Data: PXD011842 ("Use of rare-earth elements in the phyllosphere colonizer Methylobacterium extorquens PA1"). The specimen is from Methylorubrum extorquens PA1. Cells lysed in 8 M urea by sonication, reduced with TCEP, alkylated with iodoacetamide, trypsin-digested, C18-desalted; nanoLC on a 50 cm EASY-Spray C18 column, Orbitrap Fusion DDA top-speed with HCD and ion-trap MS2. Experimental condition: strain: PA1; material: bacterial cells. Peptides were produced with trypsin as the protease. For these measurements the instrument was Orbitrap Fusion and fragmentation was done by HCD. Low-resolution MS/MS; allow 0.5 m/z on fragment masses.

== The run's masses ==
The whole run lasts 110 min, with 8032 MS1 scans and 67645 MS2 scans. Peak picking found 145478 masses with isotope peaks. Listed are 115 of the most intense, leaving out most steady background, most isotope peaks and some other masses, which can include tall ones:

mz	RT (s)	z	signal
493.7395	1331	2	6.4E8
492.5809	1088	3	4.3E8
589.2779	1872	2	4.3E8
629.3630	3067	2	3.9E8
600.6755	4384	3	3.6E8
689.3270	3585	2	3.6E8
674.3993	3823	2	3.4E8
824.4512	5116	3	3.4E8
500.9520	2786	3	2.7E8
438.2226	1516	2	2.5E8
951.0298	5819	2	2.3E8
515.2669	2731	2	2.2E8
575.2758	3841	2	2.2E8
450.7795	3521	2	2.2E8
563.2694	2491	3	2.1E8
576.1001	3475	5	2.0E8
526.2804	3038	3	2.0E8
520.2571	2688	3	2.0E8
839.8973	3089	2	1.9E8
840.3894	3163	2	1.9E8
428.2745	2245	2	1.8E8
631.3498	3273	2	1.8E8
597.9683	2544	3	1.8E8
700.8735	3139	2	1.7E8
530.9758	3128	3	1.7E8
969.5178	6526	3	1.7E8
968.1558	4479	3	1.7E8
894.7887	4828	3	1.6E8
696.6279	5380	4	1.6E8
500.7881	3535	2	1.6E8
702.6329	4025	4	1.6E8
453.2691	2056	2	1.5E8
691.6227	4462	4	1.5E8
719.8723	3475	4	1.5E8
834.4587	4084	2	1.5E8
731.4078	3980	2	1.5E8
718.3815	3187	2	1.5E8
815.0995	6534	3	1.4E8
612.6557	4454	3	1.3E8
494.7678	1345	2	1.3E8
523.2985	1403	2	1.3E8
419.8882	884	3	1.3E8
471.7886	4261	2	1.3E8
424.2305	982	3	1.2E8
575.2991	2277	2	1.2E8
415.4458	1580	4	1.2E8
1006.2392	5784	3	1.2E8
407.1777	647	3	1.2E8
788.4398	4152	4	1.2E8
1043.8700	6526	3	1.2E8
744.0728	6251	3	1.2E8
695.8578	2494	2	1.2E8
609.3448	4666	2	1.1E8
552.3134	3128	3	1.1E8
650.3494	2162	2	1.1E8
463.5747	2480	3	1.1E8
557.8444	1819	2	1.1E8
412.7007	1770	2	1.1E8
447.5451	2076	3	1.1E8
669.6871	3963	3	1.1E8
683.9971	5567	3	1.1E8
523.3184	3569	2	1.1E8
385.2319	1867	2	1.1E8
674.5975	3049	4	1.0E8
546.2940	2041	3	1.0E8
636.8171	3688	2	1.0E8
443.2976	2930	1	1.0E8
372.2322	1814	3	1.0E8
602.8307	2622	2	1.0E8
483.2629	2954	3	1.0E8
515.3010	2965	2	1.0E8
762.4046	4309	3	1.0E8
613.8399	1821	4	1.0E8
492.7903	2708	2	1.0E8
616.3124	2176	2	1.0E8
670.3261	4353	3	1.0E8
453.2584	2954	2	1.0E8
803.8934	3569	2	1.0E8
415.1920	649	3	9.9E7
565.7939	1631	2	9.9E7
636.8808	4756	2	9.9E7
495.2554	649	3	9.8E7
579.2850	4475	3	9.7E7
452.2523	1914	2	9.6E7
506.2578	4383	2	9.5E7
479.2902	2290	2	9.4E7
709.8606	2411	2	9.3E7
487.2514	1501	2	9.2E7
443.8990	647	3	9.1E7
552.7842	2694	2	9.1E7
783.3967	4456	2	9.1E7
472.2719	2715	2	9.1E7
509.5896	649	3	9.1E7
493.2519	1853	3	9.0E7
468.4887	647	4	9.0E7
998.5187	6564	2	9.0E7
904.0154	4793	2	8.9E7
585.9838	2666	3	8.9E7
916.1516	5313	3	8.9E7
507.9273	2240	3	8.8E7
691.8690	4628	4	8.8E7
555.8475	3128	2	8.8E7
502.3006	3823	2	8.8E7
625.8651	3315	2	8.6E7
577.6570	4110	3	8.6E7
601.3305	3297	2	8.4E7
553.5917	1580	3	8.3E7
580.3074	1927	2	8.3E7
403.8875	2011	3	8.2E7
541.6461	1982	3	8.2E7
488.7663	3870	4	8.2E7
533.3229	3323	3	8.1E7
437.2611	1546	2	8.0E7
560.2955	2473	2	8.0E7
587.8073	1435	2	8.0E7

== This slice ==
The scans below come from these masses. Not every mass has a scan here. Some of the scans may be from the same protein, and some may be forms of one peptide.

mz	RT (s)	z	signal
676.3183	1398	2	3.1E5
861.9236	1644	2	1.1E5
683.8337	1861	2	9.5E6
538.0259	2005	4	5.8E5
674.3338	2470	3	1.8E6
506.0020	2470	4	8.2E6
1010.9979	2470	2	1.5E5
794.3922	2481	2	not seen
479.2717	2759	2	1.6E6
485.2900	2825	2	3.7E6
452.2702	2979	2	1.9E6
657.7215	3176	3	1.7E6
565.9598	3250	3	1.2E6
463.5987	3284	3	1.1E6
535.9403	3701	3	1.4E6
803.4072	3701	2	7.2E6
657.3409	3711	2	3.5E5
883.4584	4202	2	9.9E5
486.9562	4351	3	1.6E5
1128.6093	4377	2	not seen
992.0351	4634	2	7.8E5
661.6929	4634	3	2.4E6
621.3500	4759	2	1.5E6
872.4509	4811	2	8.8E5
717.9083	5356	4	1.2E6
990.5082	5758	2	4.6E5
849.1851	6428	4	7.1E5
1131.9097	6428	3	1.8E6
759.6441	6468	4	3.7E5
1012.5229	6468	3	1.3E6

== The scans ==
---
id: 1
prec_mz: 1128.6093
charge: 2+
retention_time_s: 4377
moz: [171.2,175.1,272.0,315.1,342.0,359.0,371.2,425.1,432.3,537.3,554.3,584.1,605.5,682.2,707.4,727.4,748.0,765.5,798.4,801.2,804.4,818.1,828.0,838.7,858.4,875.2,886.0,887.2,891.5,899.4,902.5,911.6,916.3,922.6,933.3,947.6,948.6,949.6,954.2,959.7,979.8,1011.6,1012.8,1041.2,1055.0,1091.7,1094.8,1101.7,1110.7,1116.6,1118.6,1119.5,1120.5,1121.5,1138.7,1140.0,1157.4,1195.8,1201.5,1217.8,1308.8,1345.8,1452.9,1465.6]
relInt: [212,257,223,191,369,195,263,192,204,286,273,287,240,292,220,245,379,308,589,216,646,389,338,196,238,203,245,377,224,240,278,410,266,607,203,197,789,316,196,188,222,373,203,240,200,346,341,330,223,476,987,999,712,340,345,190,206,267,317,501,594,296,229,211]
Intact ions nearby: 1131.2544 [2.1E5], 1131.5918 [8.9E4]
Ranked matches:
  ALIDAGADAIKVGIGPGSIC(cam)TTR - confident, 99%
Protein: Inosine-5'-monophosphate dehydrogenase (guaB, A0A1S1P243, Methylorubrum extorquens)
Interpreted peaks: [(175.1, "y(1)"), (537.3, "y(4)"), (891.5, "y(8)"), (948.6, "y(9)"), (1118.6, "y(11)"), (1217.8, "y(12)"), (1345.8, "y(13)"), (765.5, "y(15)^2"), (858.4, "y(17)^2"), (887.2, "y(18)^2"), (922.6, "y(19)^2"), (727.4, "b(8)"), (798.4, "b(9)"), (911.6, "b(10)"), (1138.7, "b(12)"), (1195.8, "b(13)"), (1308.8, "b(14)"), (1119.5, "precursor-H2O^2"), (949.6, "y(9)+i")]

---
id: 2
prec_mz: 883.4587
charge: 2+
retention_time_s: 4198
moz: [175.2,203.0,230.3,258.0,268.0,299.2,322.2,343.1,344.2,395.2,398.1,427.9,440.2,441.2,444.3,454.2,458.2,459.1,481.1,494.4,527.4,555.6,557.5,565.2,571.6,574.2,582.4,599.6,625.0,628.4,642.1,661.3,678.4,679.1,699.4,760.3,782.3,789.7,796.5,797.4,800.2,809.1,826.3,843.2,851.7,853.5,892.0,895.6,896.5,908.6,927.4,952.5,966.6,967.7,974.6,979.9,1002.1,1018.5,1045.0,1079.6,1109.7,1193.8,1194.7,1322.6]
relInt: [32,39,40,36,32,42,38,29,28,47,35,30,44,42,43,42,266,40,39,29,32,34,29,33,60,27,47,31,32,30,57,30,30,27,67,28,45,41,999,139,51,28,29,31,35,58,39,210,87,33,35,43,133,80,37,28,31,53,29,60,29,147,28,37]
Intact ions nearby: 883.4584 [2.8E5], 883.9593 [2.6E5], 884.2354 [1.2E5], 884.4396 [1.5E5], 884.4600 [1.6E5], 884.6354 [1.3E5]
Ranked matches:
  GDGLTEGGLAVPGALPGER - confident, 99%
Protein: 23S rRNA (Uracil-5-)-methyltransferase (rumA, A0A2N9AK84, Methylorubrum extorquens)
Interpreted peaks: [(175.2, "y(1)"), (458.2, "y(4)"), (699.4, "y(7)"), (796.5, "y(8)"), (895.6, "y(9)"), (966.6, "y(10)"), (1079.6, "y(11)"), (1193.8, "y(13)"), (1322.6, "y(14)"), (444.3, "b(5)"), (440.2, "y(4)-H2O"), (782.3, "b(9)-H2O"), (853.5, "b(10)-H2O"), (952.5, "b(11)-H2O"), (459.1, "y(4)+i"), (797.4, "y(8)+i"), (896.5, "y(9)+i"), (967.7, "y(10)+i"), (1194.7, "y(13)+i")]

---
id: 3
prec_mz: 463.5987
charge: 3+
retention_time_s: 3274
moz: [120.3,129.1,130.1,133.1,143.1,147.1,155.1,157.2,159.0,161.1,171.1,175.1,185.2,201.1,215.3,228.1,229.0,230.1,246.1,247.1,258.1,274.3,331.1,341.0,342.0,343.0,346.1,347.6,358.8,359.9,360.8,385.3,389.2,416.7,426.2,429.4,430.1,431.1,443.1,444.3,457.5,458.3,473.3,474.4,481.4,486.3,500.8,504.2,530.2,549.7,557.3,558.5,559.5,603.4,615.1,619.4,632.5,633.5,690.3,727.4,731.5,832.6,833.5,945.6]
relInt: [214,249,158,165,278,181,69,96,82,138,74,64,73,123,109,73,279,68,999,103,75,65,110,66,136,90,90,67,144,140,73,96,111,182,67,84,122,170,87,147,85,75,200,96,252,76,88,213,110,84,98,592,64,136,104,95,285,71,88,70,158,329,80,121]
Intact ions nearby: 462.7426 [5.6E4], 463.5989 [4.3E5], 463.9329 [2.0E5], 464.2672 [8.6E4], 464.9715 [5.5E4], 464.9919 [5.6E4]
Ranked matches:
  C(cam)IGLITVKDIEK - confident, 99%
Protein: Inosine-5'-monophosphate dehydrogenase (guaB, A0A1S1P243, Methylorubrum extorquens)
Interpreted peaks: [(147.1, "y(1)"), (389.2, "y(3)"), (504.2, "y(4)"), (632.5, "y(5)"), (731.5, "y(6)"), (832.6, "y(7)"), (945.6, "y(8)"), (473.3, "y(8)^2"), (530.2, "y(9)^2"), (558.5, "y(10)^2"), (615.1, "y(11)^2"), (274.3, "b(2)"), (331.1, "b(3)"), (444.3, "b(4)"), (500.8, "b(9)^2"), (258.1, "y(2)-H2O"), (486.3, "y(4)-H2O"), (133.1, "a(1)"), (246.1, "a(2)"), (557.3, "b(5) or b(10)^2"), (633.5, "y(5)+i"), (833.5, "y(7)+i")]

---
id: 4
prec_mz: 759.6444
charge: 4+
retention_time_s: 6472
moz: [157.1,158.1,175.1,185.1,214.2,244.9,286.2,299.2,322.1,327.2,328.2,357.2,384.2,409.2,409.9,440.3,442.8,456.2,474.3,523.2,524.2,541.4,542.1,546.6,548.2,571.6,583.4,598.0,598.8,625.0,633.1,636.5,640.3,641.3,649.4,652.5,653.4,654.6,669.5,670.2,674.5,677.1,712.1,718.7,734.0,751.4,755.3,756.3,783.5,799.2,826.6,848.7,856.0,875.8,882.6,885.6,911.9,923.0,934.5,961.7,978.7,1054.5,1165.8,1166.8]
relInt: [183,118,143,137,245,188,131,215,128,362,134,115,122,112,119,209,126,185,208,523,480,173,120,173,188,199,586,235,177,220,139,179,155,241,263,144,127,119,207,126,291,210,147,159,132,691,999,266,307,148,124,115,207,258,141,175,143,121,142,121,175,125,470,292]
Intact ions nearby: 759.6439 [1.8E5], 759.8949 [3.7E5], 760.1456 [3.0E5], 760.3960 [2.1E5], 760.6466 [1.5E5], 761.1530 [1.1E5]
Ranked matches:
  AIAAGASVAMLGSLLAGTDEAPGEVFLYQGR - fairly confident, 90%
Protein: Inosine-5'-monophosphate dehydrogenase (guaB, A0A1S1P243, Methylorubrum extorquens)
Interpreted peaks: [(175.1, "y(1)"), (523.2, "y(4)"), (783.5, "y(6)"), (1165.8, "y(10)"), (583.4, "y(10)^2"), (911.9, "y(17)^2"), (185.1, "b(2)"), (327.2, "b(4)"), (384.2, "b(5)"), (641.3, "b(8)"), (299.2, "a(4)"), (157.1, "a(2) or y(1)-H2O"), (755.3, "precursor-H2O^4"), (1166.8, "y(10)+i")]

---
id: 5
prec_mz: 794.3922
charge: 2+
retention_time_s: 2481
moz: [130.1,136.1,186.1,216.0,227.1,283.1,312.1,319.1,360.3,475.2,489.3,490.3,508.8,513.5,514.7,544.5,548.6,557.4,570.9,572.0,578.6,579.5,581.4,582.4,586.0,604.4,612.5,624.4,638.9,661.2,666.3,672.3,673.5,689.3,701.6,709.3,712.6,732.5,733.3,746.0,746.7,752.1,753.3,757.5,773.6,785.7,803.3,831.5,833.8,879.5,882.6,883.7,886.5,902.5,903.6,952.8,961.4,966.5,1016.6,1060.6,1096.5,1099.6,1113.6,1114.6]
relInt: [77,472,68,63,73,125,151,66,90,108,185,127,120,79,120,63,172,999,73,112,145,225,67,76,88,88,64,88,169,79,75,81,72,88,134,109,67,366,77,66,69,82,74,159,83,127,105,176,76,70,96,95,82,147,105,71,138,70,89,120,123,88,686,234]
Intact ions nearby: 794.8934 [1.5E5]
Ranked matches:
  (pyro)-QVTYPNAVKDEQGR - confident, 99%
Protein: Inosine-5'-monophosphate dehydrogenase (guaB, A0A1S1P243, Methylorubrum extorquens)
Interpreted peaks: [(360.3, "y(3)"), (489.3, "y(4)"), (604.4, "y(5)"), (732.5, "y(6)"), (831.5, "y(7)"), (902.5, "y(8)"), (1016.6, "y(9)"), (508.8, "y(9)^2"), (1113.6, "y(10)"), (557.4, "y(10)^2"), (638.9, "y(11)^2"), (689.3, "y(12)^2"), (312.1, "b(3)"), (475.2, "b(4)"), (757.5, "b(7)"), (1099.6, "b(10)"), (966.5, "b(9)-H2O"), (544.5, "a(5)"), (785.7, "precursor-H2O^2"), (136.1, "imm. Y"), (733.3, "y(6)+i"), (903.6, "y(8)+i"), (1114.6, "y(10)+i")]

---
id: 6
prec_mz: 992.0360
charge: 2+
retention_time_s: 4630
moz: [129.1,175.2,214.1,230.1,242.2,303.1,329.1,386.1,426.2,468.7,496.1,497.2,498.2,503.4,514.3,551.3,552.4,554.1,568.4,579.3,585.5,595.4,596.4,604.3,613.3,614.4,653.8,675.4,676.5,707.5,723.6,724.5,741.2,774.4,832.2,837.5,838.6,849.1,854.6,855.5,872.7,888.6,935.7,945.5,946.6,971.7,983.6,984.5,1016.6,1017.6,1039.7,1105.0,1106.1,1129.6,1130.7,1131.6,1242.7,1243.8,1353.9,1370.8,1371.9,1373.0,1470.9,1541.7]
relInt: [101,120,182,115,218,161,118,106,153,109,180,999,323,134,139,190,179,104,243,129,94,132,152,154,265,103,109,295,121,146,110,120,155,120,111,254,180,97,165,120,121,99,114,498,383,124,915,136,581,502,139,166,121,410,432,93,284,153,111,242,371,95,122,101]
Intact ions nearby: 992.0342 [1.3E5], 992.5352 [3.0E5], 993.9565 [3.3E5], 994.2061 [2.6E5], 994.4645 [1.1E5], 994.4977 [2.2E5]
Ranked matches:
  QLSNAVQIIAGNVATAEGAR - confident, 99%
Protein: Inosine-5'-monophosphate dehydrogenase (guaB, A0A1S1P243, Methylorubrum extorquens)
Interpreted peaks: [(175.2, "y(1)"), (303.1, "y(3)"), (503.4, "y(5)"), (604.3, "y(6)"), (675.4, "y(7)"), (774.4, "y(8)"), (888.6, "y(9)"), (945.5, "y(10)"), (1016.6, "y(11)"), (1129.6, "y(12)"), (1242.7, "y(13)"), (1370.8, "y(14)"), (242.2, "b(2)"), (329.1, "b(3)"), (514.3, "b(5)"), (613.3, "b(6)"), (854.6, "b(8)"), (426.2, "b(4)-NH3"), (497.2, "b(5)-NH3"), (595.4, "b(6)-H2O"), (596.4, "b(6)-NH3"), (724.5, "b(7)-NH3"), (837.5, "b(8)-NH3"), (585.5, "a(6)"), (498.2, "b(5)-NH3+i"), (614.4, "b(6)+i"), (676.5, "y(7)+i"), (946.6, "y(10)+i"), (1243.8, "y(13)+i")]

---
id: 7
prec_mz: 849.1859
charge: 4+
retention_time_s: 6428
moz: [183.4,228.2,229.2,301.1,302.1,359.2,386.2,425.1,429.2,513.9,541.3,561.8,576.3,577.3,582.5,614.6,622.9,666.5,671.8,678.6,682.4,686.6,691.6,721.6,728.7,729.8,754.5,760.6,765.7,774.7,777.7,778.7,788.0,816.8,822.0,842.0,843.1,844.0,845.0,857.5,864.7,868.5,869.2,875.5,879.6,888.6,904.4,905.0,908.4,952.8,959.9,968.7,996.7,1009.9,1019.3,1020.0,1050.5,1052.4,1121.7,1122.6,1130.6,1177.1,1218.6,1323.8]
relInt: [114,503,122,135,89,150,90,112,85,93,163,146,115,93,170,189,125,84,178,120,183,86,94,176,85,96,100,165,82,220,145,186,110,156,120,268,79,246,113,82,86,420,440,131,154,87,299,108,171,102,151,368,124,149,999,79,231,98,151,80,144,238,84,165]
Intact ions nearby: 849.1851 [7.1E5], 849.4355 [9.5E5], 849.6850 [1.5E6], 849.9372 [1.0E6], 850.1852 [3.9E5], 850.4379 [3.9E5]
Ranked matches:
  LNMPIIASAMDTVTEAPMAIAMAQNGGLGVIHR - fairly confident, 90%
Protein: Inosine-5'-monophosphate dehydrogenase (guaB, A0A1S1P243, Methylorubrum extorquens)
Interpreted peaks: [(425.1, "y(3)"), (1050.5, "y(10)"), (1121.7, "y(11)"), (1323.8, "y(13)"), (754.5, "y(15)^2"), (868.5, "y(17)^2"), (968.7, "y(19)^2"), (1019.3, "y(20)^2"), (1177.1, "y(23)^2"), (905.0, "y(27)^3"), (228.2, "b(2)"), (359.2, "b(3)"), (682.4, "b(6)"), (1122.6, "y(11)+i")]

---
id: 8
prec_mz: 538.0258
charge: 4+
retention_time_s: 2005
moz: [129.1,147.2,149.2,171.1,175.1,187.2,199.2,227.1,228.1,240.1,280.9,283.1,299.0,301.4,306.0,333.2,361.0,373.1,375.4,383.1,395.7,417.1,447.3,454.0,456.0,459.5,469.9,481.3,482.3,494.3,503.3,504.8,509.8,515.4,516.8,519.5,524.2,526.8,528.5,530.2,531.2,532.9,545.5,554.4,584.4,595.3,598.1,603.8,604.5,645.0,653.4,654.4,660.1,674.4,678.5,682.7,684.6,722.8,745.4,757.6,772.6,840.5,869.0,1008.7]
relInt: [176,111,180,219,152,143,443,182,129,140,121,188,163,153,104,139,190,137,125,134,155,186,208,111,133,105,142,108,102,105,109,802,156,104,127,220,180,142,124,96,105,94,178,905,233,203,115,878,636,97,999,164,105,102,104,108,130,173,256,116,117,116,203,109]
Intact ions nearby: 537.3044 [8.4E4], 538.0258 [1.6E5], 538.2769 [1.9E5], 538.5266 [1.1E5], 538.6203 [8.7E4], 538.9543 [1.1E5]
Ranked matches:
  LIDAGC(cam)DVVVVDTAHGHSRK - confident, 99%
Protein: Inosine-5'-monophosphate dehydrogenase (guaB, A0A1S1P243, Methylorubrum extorquens)
Interpreted peaks: [(147.2, "y(1)"), (584.4, "y(5)"), (1008.7, "y(9)"), (504.8, "y(9)^2"), (554.4, "y(10)^2"), (603.8, "y(11)^2"), (653.4, "y(12)^2"), (840.5, "y(15)^2"), (869.0, "y(16)^2"), (745.4, "b(7)"), (199.2, "a(2)")]

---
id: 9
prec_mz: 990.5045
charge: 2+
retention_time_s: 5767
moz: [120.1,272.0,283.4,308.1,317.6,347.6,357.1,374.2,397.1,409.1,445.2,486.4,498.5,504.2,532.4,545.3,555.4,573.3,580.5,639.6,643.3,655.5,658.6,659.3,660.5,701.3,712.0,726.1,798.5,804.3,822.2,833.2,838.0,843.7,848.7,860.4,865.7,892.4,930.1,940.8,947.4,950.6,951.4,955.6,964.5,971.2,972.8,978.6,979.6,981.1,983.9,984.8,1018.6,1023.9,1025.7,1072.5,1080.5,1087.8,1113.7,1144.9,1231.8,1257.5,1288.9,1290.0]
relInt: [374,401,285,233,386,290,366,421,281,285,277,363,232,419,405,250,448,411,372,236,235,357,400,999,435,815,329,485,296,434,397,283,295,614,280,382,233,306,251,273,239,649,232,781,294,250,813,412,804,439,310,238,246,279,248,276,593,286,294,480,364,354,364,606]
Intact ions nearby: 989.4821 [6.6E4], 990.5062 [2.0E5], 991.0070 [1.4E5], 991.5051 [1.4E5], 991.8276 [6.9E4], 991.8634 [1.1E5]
Ranked matches:
  VGDLFC(cam)GSGPFALTLAAGAR - confident, 99%
Protein: 23S rRNA (Uracil-5-)-methyltransferase (rumA, A0A2N9AK84, Methylorubrum extorquens)
Interpreted peaks: [(374.2, "y(4)"), (445.2, "y(5)"), (659.3, "y(7)"), (843.7, "y(9)"), (1087.8, "y(11)"), (1144.9, "y(12)"), (1231.8, "y(13)"), (1288.9, "y(14)"), (798.5, "y(16)^2"), (272.0, "b(3)"), (532.4, "b(5)"), (120.1, "imm. F"), (660.5, "y(7)+i")]

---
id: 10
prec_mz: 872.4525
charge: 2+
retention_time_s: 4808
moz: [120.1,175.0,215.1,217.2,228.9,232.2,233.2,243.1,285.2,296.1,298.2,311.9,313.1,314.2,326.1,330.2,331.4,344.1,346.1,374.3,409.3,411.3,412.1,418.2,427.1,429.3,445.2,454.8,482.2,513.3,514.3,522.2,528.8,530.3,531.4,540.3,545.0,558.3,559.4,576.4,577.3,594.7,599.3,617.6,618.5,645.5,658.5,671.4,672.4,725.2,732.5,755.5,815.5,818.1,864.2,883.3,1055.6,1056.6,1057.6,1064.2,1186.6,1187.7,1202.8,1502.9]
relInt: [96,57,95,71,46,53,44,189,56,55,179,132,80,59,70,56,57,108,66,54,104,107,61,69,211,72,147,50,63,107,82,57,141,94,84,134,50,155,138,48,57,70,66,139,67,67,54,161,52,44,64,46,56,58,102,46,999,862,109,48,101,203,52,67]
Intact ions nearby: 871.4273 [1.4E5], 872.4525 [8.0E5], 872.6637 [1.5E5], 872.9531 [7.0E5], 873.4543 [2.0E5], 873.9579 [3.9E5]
Ranked matches:
  IETTLMPLLDAQGEGR - confident, 99%
Protein: 23S rRNA (Uracil-5-)-methyltransferase (rumA, A0A2N9AK84, Methylorubrum extorquens)
Interpreted peaks: [(175.0, "y(1)"), (232.2, "y(2)"), (418.2, "y(4)"), (1055.6, "y(10)"), (528.8, "y(10)^2"), (1186.6, "y(11)"), (243.1, "b(2)"), (344.1, "b(3)"), (445.2, "b(4)"), (558.3, "b(5)"), (599.3, "y(6)-H2O"), (326.1, "b(3)-H2O"), (427.1, "b(4)-H2O"), (540.3, "b(5)-H2O"), (671.4, "b(6)-H2O"), (215.1, "a(2)"), (530.3, "a(5)"), (864.2, "precursor-NH3^2"), (672.4, "b(6)-H2O+i")]

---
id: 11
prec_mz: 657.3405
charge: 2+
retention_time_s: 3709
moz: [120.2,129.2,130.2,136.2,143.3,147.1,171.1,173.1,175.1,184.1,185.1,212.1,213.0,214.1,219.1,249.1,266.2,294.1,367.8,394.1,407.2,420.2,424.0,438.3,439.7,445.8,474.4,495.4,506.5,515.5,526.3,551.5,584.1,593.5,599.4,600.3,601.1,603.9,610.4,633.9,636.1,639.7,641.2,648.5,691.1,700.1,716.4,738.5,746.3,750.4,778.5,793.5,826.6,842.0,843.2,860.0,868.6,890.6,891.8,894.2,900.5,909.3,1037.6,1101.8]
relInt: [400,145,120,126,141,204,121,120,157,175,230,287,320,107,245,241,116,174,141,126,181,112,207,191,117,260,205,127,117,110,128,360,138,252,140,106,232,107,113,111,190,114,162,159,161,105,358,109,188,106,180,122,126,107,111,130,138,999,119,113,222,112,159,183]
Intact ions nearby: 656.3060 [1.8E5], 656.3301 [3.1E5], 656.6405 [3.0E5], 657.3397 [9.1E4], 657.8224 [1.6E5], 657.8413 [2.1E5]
Ranked matches:
  PDPNPTVGELFK - confident, 99%
Protein: Uncharacterized protein (BK022_03560, A0A1S1P939, Methylorubrum extorquens)
Interpreted peaks: [(147.1, "y(1)"), (294.1, "y(2)"), (593.5, "y(5)"), (793.5, "y(7)"), (890.6, "y(8)"), (445.8, "y(8)^2"), (1101.8, "y(10)"), (551.5, "y(10)^2"), (213.0, "b(2)"), (778.5, "b(8)"), (129.2, "y(1)-H2O"), (185.1, "a(2)"), (407.2, "b(4)-NH3 or y(3)"), (648.5, "precursor-H2O^2"), (120.2, "imm. F"), (891.8, "y(8)+i")]

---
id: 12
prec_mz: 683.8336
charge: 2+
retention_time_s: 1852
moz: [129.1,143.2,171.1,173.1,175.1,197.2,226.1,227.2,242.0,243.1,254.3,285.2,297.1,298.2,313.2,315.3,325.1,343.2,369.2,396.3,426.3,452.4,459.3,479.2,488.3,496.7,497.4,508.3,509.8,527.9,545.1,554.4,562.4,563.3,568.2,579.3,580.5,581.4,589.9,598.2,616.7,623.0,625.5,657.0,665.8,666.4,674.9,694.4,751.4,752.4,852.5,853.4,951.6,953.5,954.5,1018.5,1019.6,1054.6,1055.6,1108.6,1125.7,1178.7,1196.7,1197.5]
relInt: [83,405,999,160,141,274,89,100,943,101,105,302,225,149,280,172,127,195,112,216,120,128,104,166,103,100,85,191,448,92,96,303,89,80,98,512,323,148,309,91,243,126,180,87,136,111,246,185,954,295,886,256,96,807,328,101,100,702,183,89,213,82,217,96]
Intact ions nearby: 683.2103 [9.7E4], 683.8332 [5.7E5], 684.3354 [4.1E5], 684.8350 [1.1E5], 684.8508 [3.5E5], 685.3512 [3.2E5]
Ranked matches:
  VAAATTTGDAGFER - confident, 99%
Protein: Inosine-5'-monophosphate dehydrogenase (guaB, A0A1S1P243, Methylorubrum extorquens)
Interpreted peaks: [(175.1, "y(1)"), (508.3, "y(4)"), (579.3, "y(5)"), (694.4, "y(6)"), (751.4, "y(7)"), (852.5, "y(8)"), (953.5, "y(9)"), (1054.6, "y(10)"), (527.9, "y(10)^2"), (1125.7, "y(11)"), (1196.7, "y(12)"), (171.1, "b(2)"), (242.0, "b(3)"), (313.2, "b(4)"), (1108.6, "y(11)-NH3"), (1178.7, "y(12)-H2O"), (396.3, "b(5)-H2O"), (497.4, "b(6)-H2O"), (143.2, "a(2)"), (285.2, "a(4)"), (674.9, "precursor-H2O^2"), (752.4, "y(7)+i"), (853.4, "y(8)+i"), (954.5, "y(9)+i"), (1055.6, "y(10)+i"), (1197.5, "y(12)+i")]

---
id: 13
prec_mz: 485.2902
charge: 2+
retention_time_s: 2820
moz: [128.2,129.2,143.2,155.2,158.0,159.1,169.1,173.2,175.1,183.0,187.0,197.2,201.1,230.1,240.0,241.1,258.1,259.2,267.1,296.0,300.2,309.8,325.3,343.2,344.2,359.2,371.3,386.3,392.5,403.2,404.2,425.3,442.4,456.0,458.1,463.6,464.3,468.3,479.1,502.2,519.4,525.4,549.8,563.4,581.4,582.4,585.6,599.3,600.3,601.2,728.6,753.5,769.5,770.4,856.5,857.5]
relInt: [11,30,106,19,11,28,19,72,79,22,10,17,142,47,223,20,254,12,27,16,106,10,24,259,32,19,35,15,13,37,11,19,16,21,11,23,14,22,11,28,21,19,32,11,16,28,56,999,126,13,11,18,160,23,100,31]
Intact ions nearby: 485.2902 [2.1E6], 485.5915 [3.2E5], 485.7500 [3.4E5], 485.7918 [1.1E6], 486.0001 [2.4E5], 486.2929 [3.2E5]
Ranked matches:
  ISGIPVVER - confident, 99%
Protein: Inosine-5'-monophosphate dehydrogenase (guaB, A0A1S1P243, Methylorubrum extorquens)
Interpreted peaks: [(175.1, "y(1)"), (403.2, "y(3)"), (502.2, "y(4)"), (599.3, "y(5)"), (300.2, "y(5)^2"), (769.5, "y(7)"), (856.5, "y(8)"), (201.1, "b(2)"), (258.1, "b(3)"), (371.3, "b(4)"), (468.3, "b(5)"), (582.4, "y(5)-NH3"), (183.0, "b(2)-H2O"), (240.0, "b(3)-H2O"), (173.2, "a(2)"), (230.1, "a(3)"), (343.2, "a(4)"), (404.2, "y(3)+i"), (600.3, "y(5)+i"), (770.4, "y(7)+i"), (857.5, "y(8)+i")]

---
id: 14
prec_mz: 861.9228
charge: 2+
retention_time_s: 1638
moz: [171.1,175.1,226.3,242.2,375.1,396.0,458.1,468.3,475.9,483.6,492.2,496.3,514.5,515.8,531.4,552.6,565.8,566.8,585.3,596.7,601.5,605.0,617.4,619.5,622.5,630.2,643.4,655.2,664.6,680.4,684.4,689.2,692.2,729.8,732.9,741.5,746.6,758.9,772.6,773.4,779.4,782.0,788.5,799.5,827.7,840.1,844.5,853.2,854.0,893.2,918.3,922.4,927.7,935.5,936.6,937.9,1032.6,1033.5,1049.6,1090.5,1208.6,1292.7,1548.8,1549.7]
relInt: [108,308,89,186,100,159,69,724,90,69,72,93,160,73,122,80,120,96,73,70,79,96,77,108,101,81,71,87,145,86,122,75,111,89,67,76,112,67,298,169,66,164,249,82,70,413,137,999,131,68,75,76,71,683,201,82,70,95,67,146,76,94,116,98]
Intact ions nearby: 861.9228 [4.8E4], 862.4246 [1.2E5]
Relative to scan 12, this peptide measures about 356.18 Da heavier. The peaks in common include that scan's b(2), b(3) and y(1). Shifted by that mass: scan 12's y(5) to 935.5 (y(8) here), y(8) to 1208.6 (y(11) here).
Ranked matches:
  VAAATTTGDAGFERAER - confident, 99%
Protein: Inosine-5'-monophosphate dehydrogenase (guaB, A0A1S1P243, Methylorubrum extorquens)
Interpreted peaks: [(175.1, "y(1)"), (375.1, "y(3)"), (531.4, "y(4)"), (935.5, "y(8)"), (468.3, "y(8)^2"), (1208.6, "y(11)"), (605.0, "y(11)^2"), (741.5, "y(14)^2"), (171.1, "b(2)"), (242.2, "b(3)"), (788.5, "b(9)"), (1548.8, "b(16)"), (643.4, "y(5)-NH3"), (1032.6, "y(9)-H2O"), (1033.5, "y(9)-NH3"), (1090.5, "y(10)-NH3"), (1292.7, "y(12)-NH3"), (853.2, "precursor-H2O^2"), (936.6, "y(8)+i"), (1549.7, "b(16)+i")]

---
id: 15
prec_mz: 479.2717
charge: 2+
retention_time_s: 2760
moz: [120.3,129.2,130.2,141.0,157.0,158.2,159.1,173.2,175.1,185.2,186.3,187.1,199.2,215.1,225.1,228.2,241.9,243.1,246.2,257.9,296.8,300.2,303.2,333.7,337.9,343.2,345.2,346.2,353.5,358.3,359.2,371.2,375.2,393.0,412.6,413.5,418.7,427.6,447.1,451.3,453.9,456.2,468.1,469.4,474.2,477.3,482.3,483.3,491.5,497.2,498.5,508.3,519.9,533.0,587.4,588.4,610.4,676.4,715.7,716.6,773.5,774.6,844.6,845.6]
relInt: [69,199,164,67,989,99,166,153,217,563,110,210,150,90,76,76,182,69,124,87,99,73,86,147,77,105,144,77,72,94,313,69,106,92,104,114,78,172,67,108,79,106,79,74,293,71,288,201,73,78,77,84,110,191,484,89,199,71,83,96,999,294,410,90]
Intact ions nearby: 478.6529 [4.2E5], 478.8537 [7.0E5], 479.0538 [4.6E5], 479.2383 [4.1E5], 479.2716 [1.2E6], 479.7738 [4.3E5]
Ranked matches:
  LAGELDLAR - confident, 99%
Protein: 23S rRNA (Uracil-5-)-methyltransferase (rumA, A0A2N9AK84, Methylorubrum extorquens)
Interpreted peaks: [(175.1, "y(1)"), (246.2, "y(2)"), (359.2, "y(3)"), (474.2, "y(4)"), (587.4, "y(5)"), (716.6, "y(6)"), (773.5, "y(7)"), (844.6, "y(8)"), (185.2, "b(2)"), (371.2, "b(4)"), (228.2, "y(2)-H2O"), (157.0, "a(2) or y(1)-H2O"), (456.2, "y(4)-H2O or a(5)"), (588.4, "y(5)+i"), (774.6, "y(7)+i"), (845.6, "y(8)+i")]

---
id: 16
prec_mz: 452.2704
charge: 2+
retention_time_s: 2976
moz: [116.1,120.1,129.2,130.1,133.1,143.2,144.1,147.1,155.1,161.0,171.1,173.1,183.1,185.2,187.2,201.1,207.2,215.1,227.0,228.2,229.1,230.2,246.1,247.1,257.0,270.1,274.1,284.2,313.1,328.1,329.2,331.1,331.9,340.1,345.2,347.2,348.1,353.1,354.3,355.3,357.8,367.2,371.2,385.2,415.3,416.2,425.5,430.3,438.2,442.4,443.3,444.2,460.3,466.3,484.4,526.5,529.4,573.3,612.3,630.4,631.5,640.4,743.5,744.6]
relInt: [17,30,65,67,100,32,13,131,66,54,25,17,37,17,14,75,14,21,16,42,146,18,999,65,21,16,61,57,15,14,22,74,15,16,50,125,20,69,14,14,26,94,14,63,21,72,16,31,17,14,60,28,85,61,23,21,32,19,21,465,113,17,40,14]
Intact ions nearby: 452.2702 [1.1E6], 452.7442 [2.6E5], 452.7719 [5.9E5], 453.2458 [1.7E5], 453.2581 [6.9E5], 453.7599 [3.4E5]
Relative to scan 3, the neutral mass is about 485.25 Da lighter. Shared peaks include scan 3's b(2), b(3) and y(1). Shifted by that mass: scan 3's y(7) to 347.2 (y(3) here), y(8) to 460.3 (y(4) here).
Ranked matches:
  C(cam)IGLITVK - confident, 99%
Protein: Inosine-5'-monophosphate dehydrogenase (guaB, A0A1S1P243, Methylorubrum extorquens)
Interpreted peaks: [(147.1, "y(1)"), (347.2, "y(3)"), (460.3, "y(4)"), (630.4, "y(6)"), (743.5, "y(7)"), (274.1, "b(2)"), (331.1, "b(3)"), (129.2, "y(1)-H2O"), (130.1, "y(1)-NH3"), (228.2, "y(2)-H2O"), (229.1, "y(2)-NH3"), (329.2, "y(3)-H2O"), (612.3, "y(6)-H2O"), (133.1, "a(1)"), (246.1, "a(2) or y(2)"), (631.5, "y(6)+i"), (744.6, "y(7)+i")]

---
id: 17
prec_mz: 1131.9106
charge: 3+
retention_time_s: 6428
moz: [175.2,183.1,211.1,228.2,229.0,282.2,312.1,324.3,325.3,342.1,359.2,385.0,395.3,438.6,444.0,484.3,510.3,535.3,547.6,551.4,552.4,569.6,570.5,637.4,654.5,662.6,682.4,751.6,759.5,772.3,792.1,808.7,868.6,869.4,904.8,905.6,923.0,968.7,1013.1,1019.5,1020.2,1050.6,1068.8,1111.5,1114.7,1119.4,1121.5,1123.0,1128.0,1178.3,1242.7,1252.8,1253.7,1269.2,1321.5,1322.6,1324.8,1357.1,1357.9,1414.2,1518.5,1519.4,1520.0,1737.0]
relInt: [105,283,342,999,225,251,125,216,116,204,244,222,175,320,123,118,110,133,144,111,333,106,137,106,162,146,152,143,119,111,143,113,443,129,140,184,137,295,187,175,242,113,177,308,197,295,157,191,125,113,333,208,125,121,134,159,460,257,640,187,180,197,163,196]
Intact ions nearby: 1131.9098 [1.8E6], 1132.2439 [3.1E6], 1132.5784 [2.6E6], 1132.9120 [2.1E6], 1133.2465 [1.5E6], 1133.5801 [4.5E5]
Same neutral mass as scan 7, in a different charge state and at about the same time. The peaks in common include that scan's b(2), b(3), b(6), y(10), y(11), y(17)^2, y(19)^2 and y(20)^2.
Ranked matches:
  LNMPIIASAMDTVTEAPMAIAMAQNGGLGVIHR - confident, 99%
Protein: Inosine-5'-monophosphate dehydrogenase (guaB, A0A1S1P243, Methylorubrum extorquens)
Interpreted peaks: [(175.2, "y(1)"), (312.1, "y(2)"), (751.6, "y(7)"), (808.7, "y(8)"), (1050.6, "y(10)"), (1121.5, "y(11)"), (1252.8, "y(12)"), (662.6, "y(13)^2"), (868.6, "y(17)^2"), (968.7, "y(19)^2"), (1019.5, "y(20)^2"), (1068.8, "y(21)^2"), (1119.4, "y(22)^2"), (1321.5, "y(26)^2"), (1357.1, "y(27)^2"), (1518.5, "y(30)^2"), (228.2, "b(2)"), (359.2, "b(3)"), (569.6, "b(5)"), (682.4, "b(6)"), (1357.9, "b(13)"), (1322.6, "b(26)^2"), (905.6, "y(9)-NH3"), (211.1, "b(2)-NH3"), (551.4, "b(5)-H2O"), (552.4, "b(5)-NH3"), (654.5, "a(6)"), (342.1, "b(3)-NH3 or b(6)^2"), (1253.7, "y(12)+i")]

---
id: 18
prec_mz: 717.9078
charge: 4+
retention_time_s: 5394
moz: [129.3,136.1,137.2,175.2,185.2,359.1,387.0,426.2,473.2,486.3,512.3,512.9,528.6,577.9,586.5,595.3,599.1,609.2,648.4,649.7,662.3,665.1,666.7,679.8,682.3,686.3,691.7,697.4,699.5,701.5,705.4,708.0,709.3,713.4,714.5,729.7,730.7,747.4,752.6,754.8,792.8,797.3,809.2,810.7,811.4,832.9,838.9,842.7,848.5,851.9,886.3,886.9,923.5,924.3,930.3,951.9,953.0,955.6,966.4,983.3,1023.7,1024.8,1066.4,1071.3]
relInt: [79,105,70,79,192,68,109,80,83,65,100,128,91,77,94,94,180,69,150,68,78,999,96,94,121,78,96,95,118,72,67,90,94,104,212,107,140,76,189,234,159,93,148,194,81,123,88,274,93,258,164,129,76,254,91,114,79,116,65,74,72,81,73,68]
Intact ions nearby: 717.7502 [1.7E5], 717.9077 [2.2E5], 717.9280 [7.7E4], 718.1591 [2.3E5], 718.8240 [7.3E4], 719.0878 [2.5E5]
Ranked matches:
  LVPEGIEGQVPYKGPVAAVLHQLAGGLR - confident, 99%
Protein: Inosine-5'-monophosphate dehydrogenase (guaB, A0A1S1P243, Methylorubrum extorquens)
Interpreted peaks: [(175.2, "y(1)"), (473.2, "y(5)"), (586.5, "y(6)"), (714.5, "y(7)"), (426.2, "y(8)^2"), (701.5, "y(14)^2"), (924.3, "y(18)^2"), (649.7, "y(19)^3"), (1066.4, "y(21)^2"), (886.3, "y(26)^3"), (609.2, "b(6)"), (923.5, "b(9)"), (832.9, "b(16)^2"), (185.2, "a(2)"), (136.1, "imm. Y")]

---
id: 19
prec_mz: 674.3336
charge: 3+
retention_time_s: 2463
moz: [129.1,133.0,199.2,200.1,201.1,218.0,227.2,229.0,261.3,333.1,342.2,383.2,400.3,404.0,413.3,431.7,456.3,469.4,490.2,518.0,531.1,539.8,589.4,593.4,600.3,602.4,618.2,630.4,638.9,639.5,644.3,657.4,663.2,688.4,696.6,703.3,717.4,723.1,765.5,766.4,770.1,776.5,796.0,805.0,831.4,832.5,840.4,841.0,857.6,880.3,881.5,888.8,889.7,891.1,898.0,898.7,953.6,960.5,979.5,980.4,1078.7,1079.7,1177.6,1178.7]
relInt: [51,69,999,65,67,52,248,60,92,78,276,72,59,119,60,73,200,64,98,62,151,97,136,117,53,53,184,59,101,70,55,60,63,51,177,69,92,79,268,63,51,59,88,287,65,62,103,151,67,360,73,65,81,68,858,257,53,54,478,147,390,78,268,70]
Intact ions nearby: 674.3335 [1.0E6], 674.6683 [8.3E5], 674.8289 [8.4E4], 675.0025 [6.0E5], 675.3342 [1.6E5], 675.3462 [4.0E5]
Relative to scan 8, the neutral mass is about 128.10 Da lighter. Shifted by that mass, divided by the ion's charge: that scan's y(5) to 456.3 (y(4) here), y(10)^2 to 490.2 (y(9)^2 here), y(11)^2 to 539.8 (y(10)^2 here), y(12)^2 to 589.4 (y(11)^2 here), y(15)^2 to 776.5 (y(14)^2 here).
Ranked matches:
  LIDAGC(cam)DVVVVDTAHGHSR - confident, 99%
Protein: Inosine-5'-monophosphate dehydrogenase (guaB, A0A1S1P243, Methylorubrum extorquens)
Interpreted peaks: [(456.3, "y(4)"), (593.4, "y(5)"), (765.5, "y(7)"), (383.2, "y(7)^2"), (979.5, "y(9)"), (490.2, "y(9)^2"), (1078.7, "y(10)"), (539.8, "y(10)^2"), (1177.6, "y(11)"), (589.4, "y(11)^2"), (638.9, "y(12)^2"), (696.6, "y(13)^2"), (776.5, "y(14)^2"), (805.0, "y(15)^2"), (840.4, "y(16)^2"), (898.0, "y(17)^2"), (227.2, "b(2)"), (342.2, "b(3)"), (413.3, "b(4)"), (796.0, "y(15)-H2O^2"), (831.4, "y(16)-H2O^2"), (199.2, "a(2)"), (602.4, "a(6)"), (717.4, "a(7)"), (880.3, "y(8) or b(17)^2"), (766.4, "y(7)+i"), (980.4, "y(9)+i"), (1079.7, "y(10)+i"), (1178.7, "y(11)+i")]

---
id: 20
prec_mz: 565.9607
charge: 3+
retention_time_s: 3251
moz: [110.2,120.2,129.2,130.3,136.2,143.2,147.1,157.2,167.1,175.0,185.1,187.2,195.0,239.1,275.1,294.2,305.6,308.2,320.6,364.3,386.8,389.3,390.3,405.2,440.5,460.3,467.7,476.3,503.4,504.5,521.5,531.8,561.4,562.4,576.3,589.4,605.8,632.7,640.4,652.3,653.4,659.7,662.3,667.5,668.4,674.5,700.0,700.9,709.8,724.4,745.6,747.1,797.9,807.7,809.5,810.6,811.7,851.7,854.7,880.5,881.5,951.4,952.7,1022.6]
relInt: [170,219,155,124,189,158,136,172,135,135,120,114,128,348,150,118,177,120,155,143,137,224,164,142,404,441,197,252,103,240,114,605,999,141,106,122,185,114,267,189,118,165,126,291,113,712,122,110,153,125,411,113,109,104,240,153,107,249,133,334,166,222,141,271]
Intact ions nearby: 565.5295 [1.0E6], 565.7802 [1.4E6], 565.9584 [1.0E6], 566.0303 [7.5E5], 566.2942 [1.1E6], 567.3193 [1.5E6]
Ranked matches:
  EVHAADGEAAAITALTR - confident, 99%
Protein: 23S rRNA (Uracil-5-)-methyltransferase (rumA, A0A2N9AK84, Methylorubrum extorquens)
Interpreted peaks: [(175.0, "y(1)"), (389.3, "y(3)"), (460.3, "y(4)"), (561.4, "y(5)"), (674.5, "y(6)"), (745.6, "y(7)"), (809.5, "b(8)"), (405.2, "b(8)^2"), (880.5, "b(9)"), (440.5, "b(9)^2"), (951.4, "b(10)"), (476.3, "b(10)^2"), (1022.6, "b(11)"), (157.2, "y(1)-H2O"), (662.3, "b(7)-H2O"), (110.2, "imm. H"), (562.4, "y(5)+i"), (810.6, "b(8)+i"), (881.5, "b(9)+i")]

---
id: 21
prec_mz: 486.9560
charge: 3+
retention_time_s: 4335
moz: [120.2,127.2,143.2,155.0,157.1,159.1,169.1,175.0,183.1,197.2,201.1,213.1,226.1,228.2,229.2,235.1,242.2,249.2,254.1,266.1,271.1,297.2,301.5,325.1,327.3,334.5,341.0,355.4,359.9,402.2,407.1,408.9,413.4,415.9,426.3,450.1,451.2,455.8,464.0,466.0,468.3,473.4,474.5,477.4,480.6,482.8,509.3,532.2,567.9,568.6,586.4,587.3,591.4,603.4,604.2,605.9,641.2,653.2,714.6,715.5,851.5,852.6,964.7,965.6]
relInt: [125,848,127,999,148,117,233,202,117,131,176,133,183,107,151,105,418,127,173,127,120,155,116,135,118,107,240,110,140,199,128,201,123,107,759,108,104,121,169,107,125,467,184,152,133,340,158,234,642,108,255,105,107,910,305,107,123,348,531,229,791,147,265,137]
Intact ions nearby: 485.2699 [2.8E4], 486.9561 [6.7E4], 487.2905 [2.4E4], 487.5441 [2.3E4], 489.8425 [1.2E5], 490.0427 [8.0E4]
Against scan 18, this peptide measures about 1409.76 Da lighter. Recurring here: that scan's y(1), y(5), y(6), y(7) and y(8)^2.
Ranked matches:
  GPVAAVLHQLAGGLR - confident, 99%
Protein: Inosine-5'-monophosphate dehydrogenase (guaB, A0A1S1P243, Methylorubrum extorquens)
Interpreted peaks: [(175.0, "y(1)"), (402.2, "y(4)"), (473.4, "y(5)"), (586.4, "y(6)"), (714.6, "y(7)"), (851.5, "y(8)"), (426.3, "y(8)^2"), (964.7, "y(9)"), (482.8, "y(9)^2"), (567.9, "y(11)^2"), (603.4, "y(12)^2"), (653.2, "y(13)^2"), (155.0, "b(2)"), (254.1, "b(3)"), (325.1, "b(4)"), (157.1, "y(1)-H2O"), (327.3, "y(3)-H2O"), (477.4, "b(6)-H2O"), (127.2, "a(2)"), (226.1, "a(3)"), (474.5, "y(5)+i"), (587.3, "y(6)+i"), (715.5, "y(7)+i"), (852.6, "y(8)+i"), (965.6, "y(9)+i")]

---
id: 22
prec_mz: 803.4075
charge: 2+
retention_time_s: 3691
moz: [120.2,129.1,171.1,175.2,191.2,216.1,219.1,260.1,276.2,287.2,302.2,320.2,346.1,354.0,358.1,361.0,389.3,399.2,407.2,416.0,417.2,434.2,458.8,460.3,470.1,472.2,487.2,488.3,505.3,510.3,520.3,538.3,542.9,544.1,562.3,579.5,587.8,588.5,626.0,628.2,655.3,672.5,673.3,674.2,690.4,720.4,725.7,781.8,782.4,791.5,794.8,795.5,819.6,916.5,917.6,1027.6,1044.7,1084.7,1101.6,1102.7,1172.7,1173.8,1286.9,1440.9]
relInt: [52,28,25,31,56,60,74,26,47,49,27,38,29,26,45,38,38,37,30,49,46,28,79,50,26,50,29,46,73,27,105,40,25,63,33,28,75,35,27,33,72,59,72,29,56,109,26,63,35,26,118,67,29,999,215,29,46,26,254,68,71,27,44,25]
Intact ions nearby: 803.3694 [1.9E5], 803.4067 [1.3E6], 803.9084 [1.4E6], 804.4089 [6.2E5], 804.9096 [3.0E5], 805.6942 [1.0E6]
Ranked matches:
  FATNAGQPVAELMTR - confident, 99%
Protein: Inosine-5'-monophosphate dehydrogenase (guaB, A0A1S1P243, Methylorubrum extorquens)
Interpreted peaks: [(175.2, "y(1)"), (276.2, "y(2)"), (407.2, "y(3)"), (520.3, "y(4)"), (720.4, "y(6)"), (819.6, "y(7)"), (916.5, "y(8)"), (458.8, "y(8)^2"), (1044.7, "y(9)"), (1101.6, "y(10)"), (1172.7, "y(11)"), (219.1, "b(2)"), (320.2, "b(3)"), (434.2, "b(4)"), (505.3, "b(5)"), (562.3, "b(6)"), (690.4, "b(7)"), (389.3, "y(3)-H2O"), (1027.6, "y(9)-NH3"), (1084.7, "y(10)-NH3"), (302.2, "b(3)-H2O"), (487.2, "b(5)-H2O"), (488.3, "b(5)-NH3"), (673.3, "b(7)-NH3"), (191.2, "a(2)"), (794.8, "precursor-H2O^2"), (674.2, "b(7)-NH3+i"), (917.6, "y(8)+i"), (1102.7, "y(10)+i"), (1173.8, "y(11)+i")]

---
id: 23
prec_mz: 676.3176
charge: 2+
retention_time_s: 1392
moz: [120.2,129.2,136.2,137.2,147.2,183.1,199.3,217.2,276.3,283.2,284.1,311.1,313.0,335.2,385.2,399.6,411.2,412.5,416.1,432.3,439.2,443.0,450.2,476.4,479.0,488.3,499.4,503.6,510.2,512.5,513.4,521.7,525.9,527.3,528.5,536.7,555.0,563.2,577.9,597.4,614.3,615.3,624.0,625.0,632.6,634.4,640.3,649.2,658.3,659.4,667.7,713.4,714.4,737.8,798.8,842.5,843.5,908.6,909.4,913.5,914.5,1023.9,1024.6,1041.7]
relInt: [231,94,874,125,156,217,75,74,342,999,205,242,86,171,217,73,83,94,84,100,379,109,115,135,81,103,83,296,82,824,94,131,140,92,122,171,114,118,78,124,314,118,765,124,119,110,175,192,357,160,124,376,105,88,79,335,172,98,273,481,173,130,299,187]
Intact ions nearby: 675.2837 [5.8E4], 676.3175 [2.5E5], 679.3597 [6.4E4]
Ranked matches:
  YFQAEVNDTHK - confident, 99%
Protein: Inosine-5'-monophosphate dehydrogenase (guaB, A0A1S1P243, Methylorubrum extorquens)
Interpreted peaks: [(147.2, "y(1)"), (385.2, "y(3)"), (614.3, "y(5)"), (713.4, "y(6)"), (842.5, "y(7)"), (913.5, "y(8)"), (1041.7, "y(9)"), (311.1, "b(2)"), (439.2, "b(3)"), (510.2, "b(4)"), (129.2, "y(1)-H2O"), (283.2, "a(2)"), (411.2, "a(3)"), (667.7, "precursor-H2O^2"), (120.2, "imm. F"), (615.3, "y(5)+i"), (714.4, "y(6)+i"), (843.5, "y(7)+i"), (914.5, "y(8)+i")]

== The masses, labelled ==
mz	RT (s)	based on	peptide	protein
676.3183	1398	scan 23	YFQAEVNDTHK	guaB
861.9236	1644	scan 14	VAAATTTGDAGFERAER	guaB
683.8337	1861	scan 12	VAAATTTGDAGFER	guaB
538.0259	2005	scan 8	LIDAGC(cam)DVVVVDTAHGHSRK	guaB
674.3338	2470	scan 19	LIDAGC(cam)DVVVVDTAHGHSR	guaB
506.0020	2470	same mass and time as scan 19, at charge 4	LIDAGC(cam)DVVVVDTAHGHSR	guaB
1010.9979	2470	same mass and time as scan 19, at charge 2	LIDAGC(cam)DVVVVDTAHGHSR	guaB
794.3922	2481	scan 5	(pyro)-QVTYPNAVKDEQGR	guaB
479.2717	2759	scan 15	LAGELDLAR	rumA
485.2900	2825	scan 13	ISGIPVVER	guaB
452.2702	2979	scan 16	C(cam)IGLITVK	guaB
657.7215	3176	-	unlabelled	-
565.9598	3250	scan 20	EVHAADGEAAAITALTR	rumA
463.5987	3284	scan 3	C(cam)IGLITVKDIEK	guaB
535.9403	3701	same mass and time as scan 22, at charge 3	FATNAGQPVAELMTR	guaB
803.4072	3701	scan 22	FATNAGQPVAELMTR	guaB
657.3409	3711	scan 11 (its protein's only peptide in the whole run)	PDPNPTVGELFK	Uncharacterized protein (A0A1S1P939) (rests on one peptide)
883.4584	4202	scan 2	GDGLTEGGLAVPGALPGER	rumA
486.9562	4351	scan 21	GPVAAVLHQLAGGLR	guaB
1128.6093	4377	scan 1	ALIDAGADAIKVGIGPGSIC(cam)TTR	guaB
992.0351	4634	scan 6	QLSNAVQIIAGNVATAEGAR	guaB
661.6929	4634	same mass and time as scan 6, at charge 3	QLSNAVQIIAGNVATAEGAR	guaB
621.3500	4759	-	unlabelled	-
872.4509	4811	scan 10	IETTLMPLLDAQGEGR	rumA
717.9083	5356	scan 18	LVPEGIEGQVPYKGPVAAVLHQLAGGLR	guaB
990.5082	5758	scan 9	VGDLFC(cam)GSGPFALTLAAGAR	rumA
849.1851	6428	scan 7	LNMPIIASAMDTVTEAPMAIAMAQNGGLGVIHR	guaB
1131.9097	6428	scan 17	LNMPIIASAMDTVTEAPMAIAMAQNGGLGVIHR	guaB
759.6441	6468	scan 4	AIAAGASVAMLGSLLAGTDEAPGEVFLYQGR	guaB
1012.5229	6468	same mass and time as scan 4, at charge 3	AIAAGASVAMLGSLLAGTDEAPGEVFLYQGR	guaB

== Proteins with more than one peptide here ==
- Scans 1, 3, 4, 5, 6, 7, 8, 12, 13, 14, 16, 17, 18, 19, 21, 22 and 23: 16 peptides of Inosine-5'-monophosphate dehydrogenase (guaB, A0A1S1P243, Methylorubrum extorquens). These scans cover residues 44-76, 122-130, 150-164, 200-225, 228-264, 274-316, 358-388 and 410-448 of its 496 residues.
- Scans 2, 9, 10, 15 and 20: 5 peptides of 23S rRNA (Uracil-5-)-methyltransferase (rumA, A0A2N9AK84, Methylorubrum extorquens). These scans cover residues 22-40, 103-118, 210-218 and 277-313 of its 431 residues.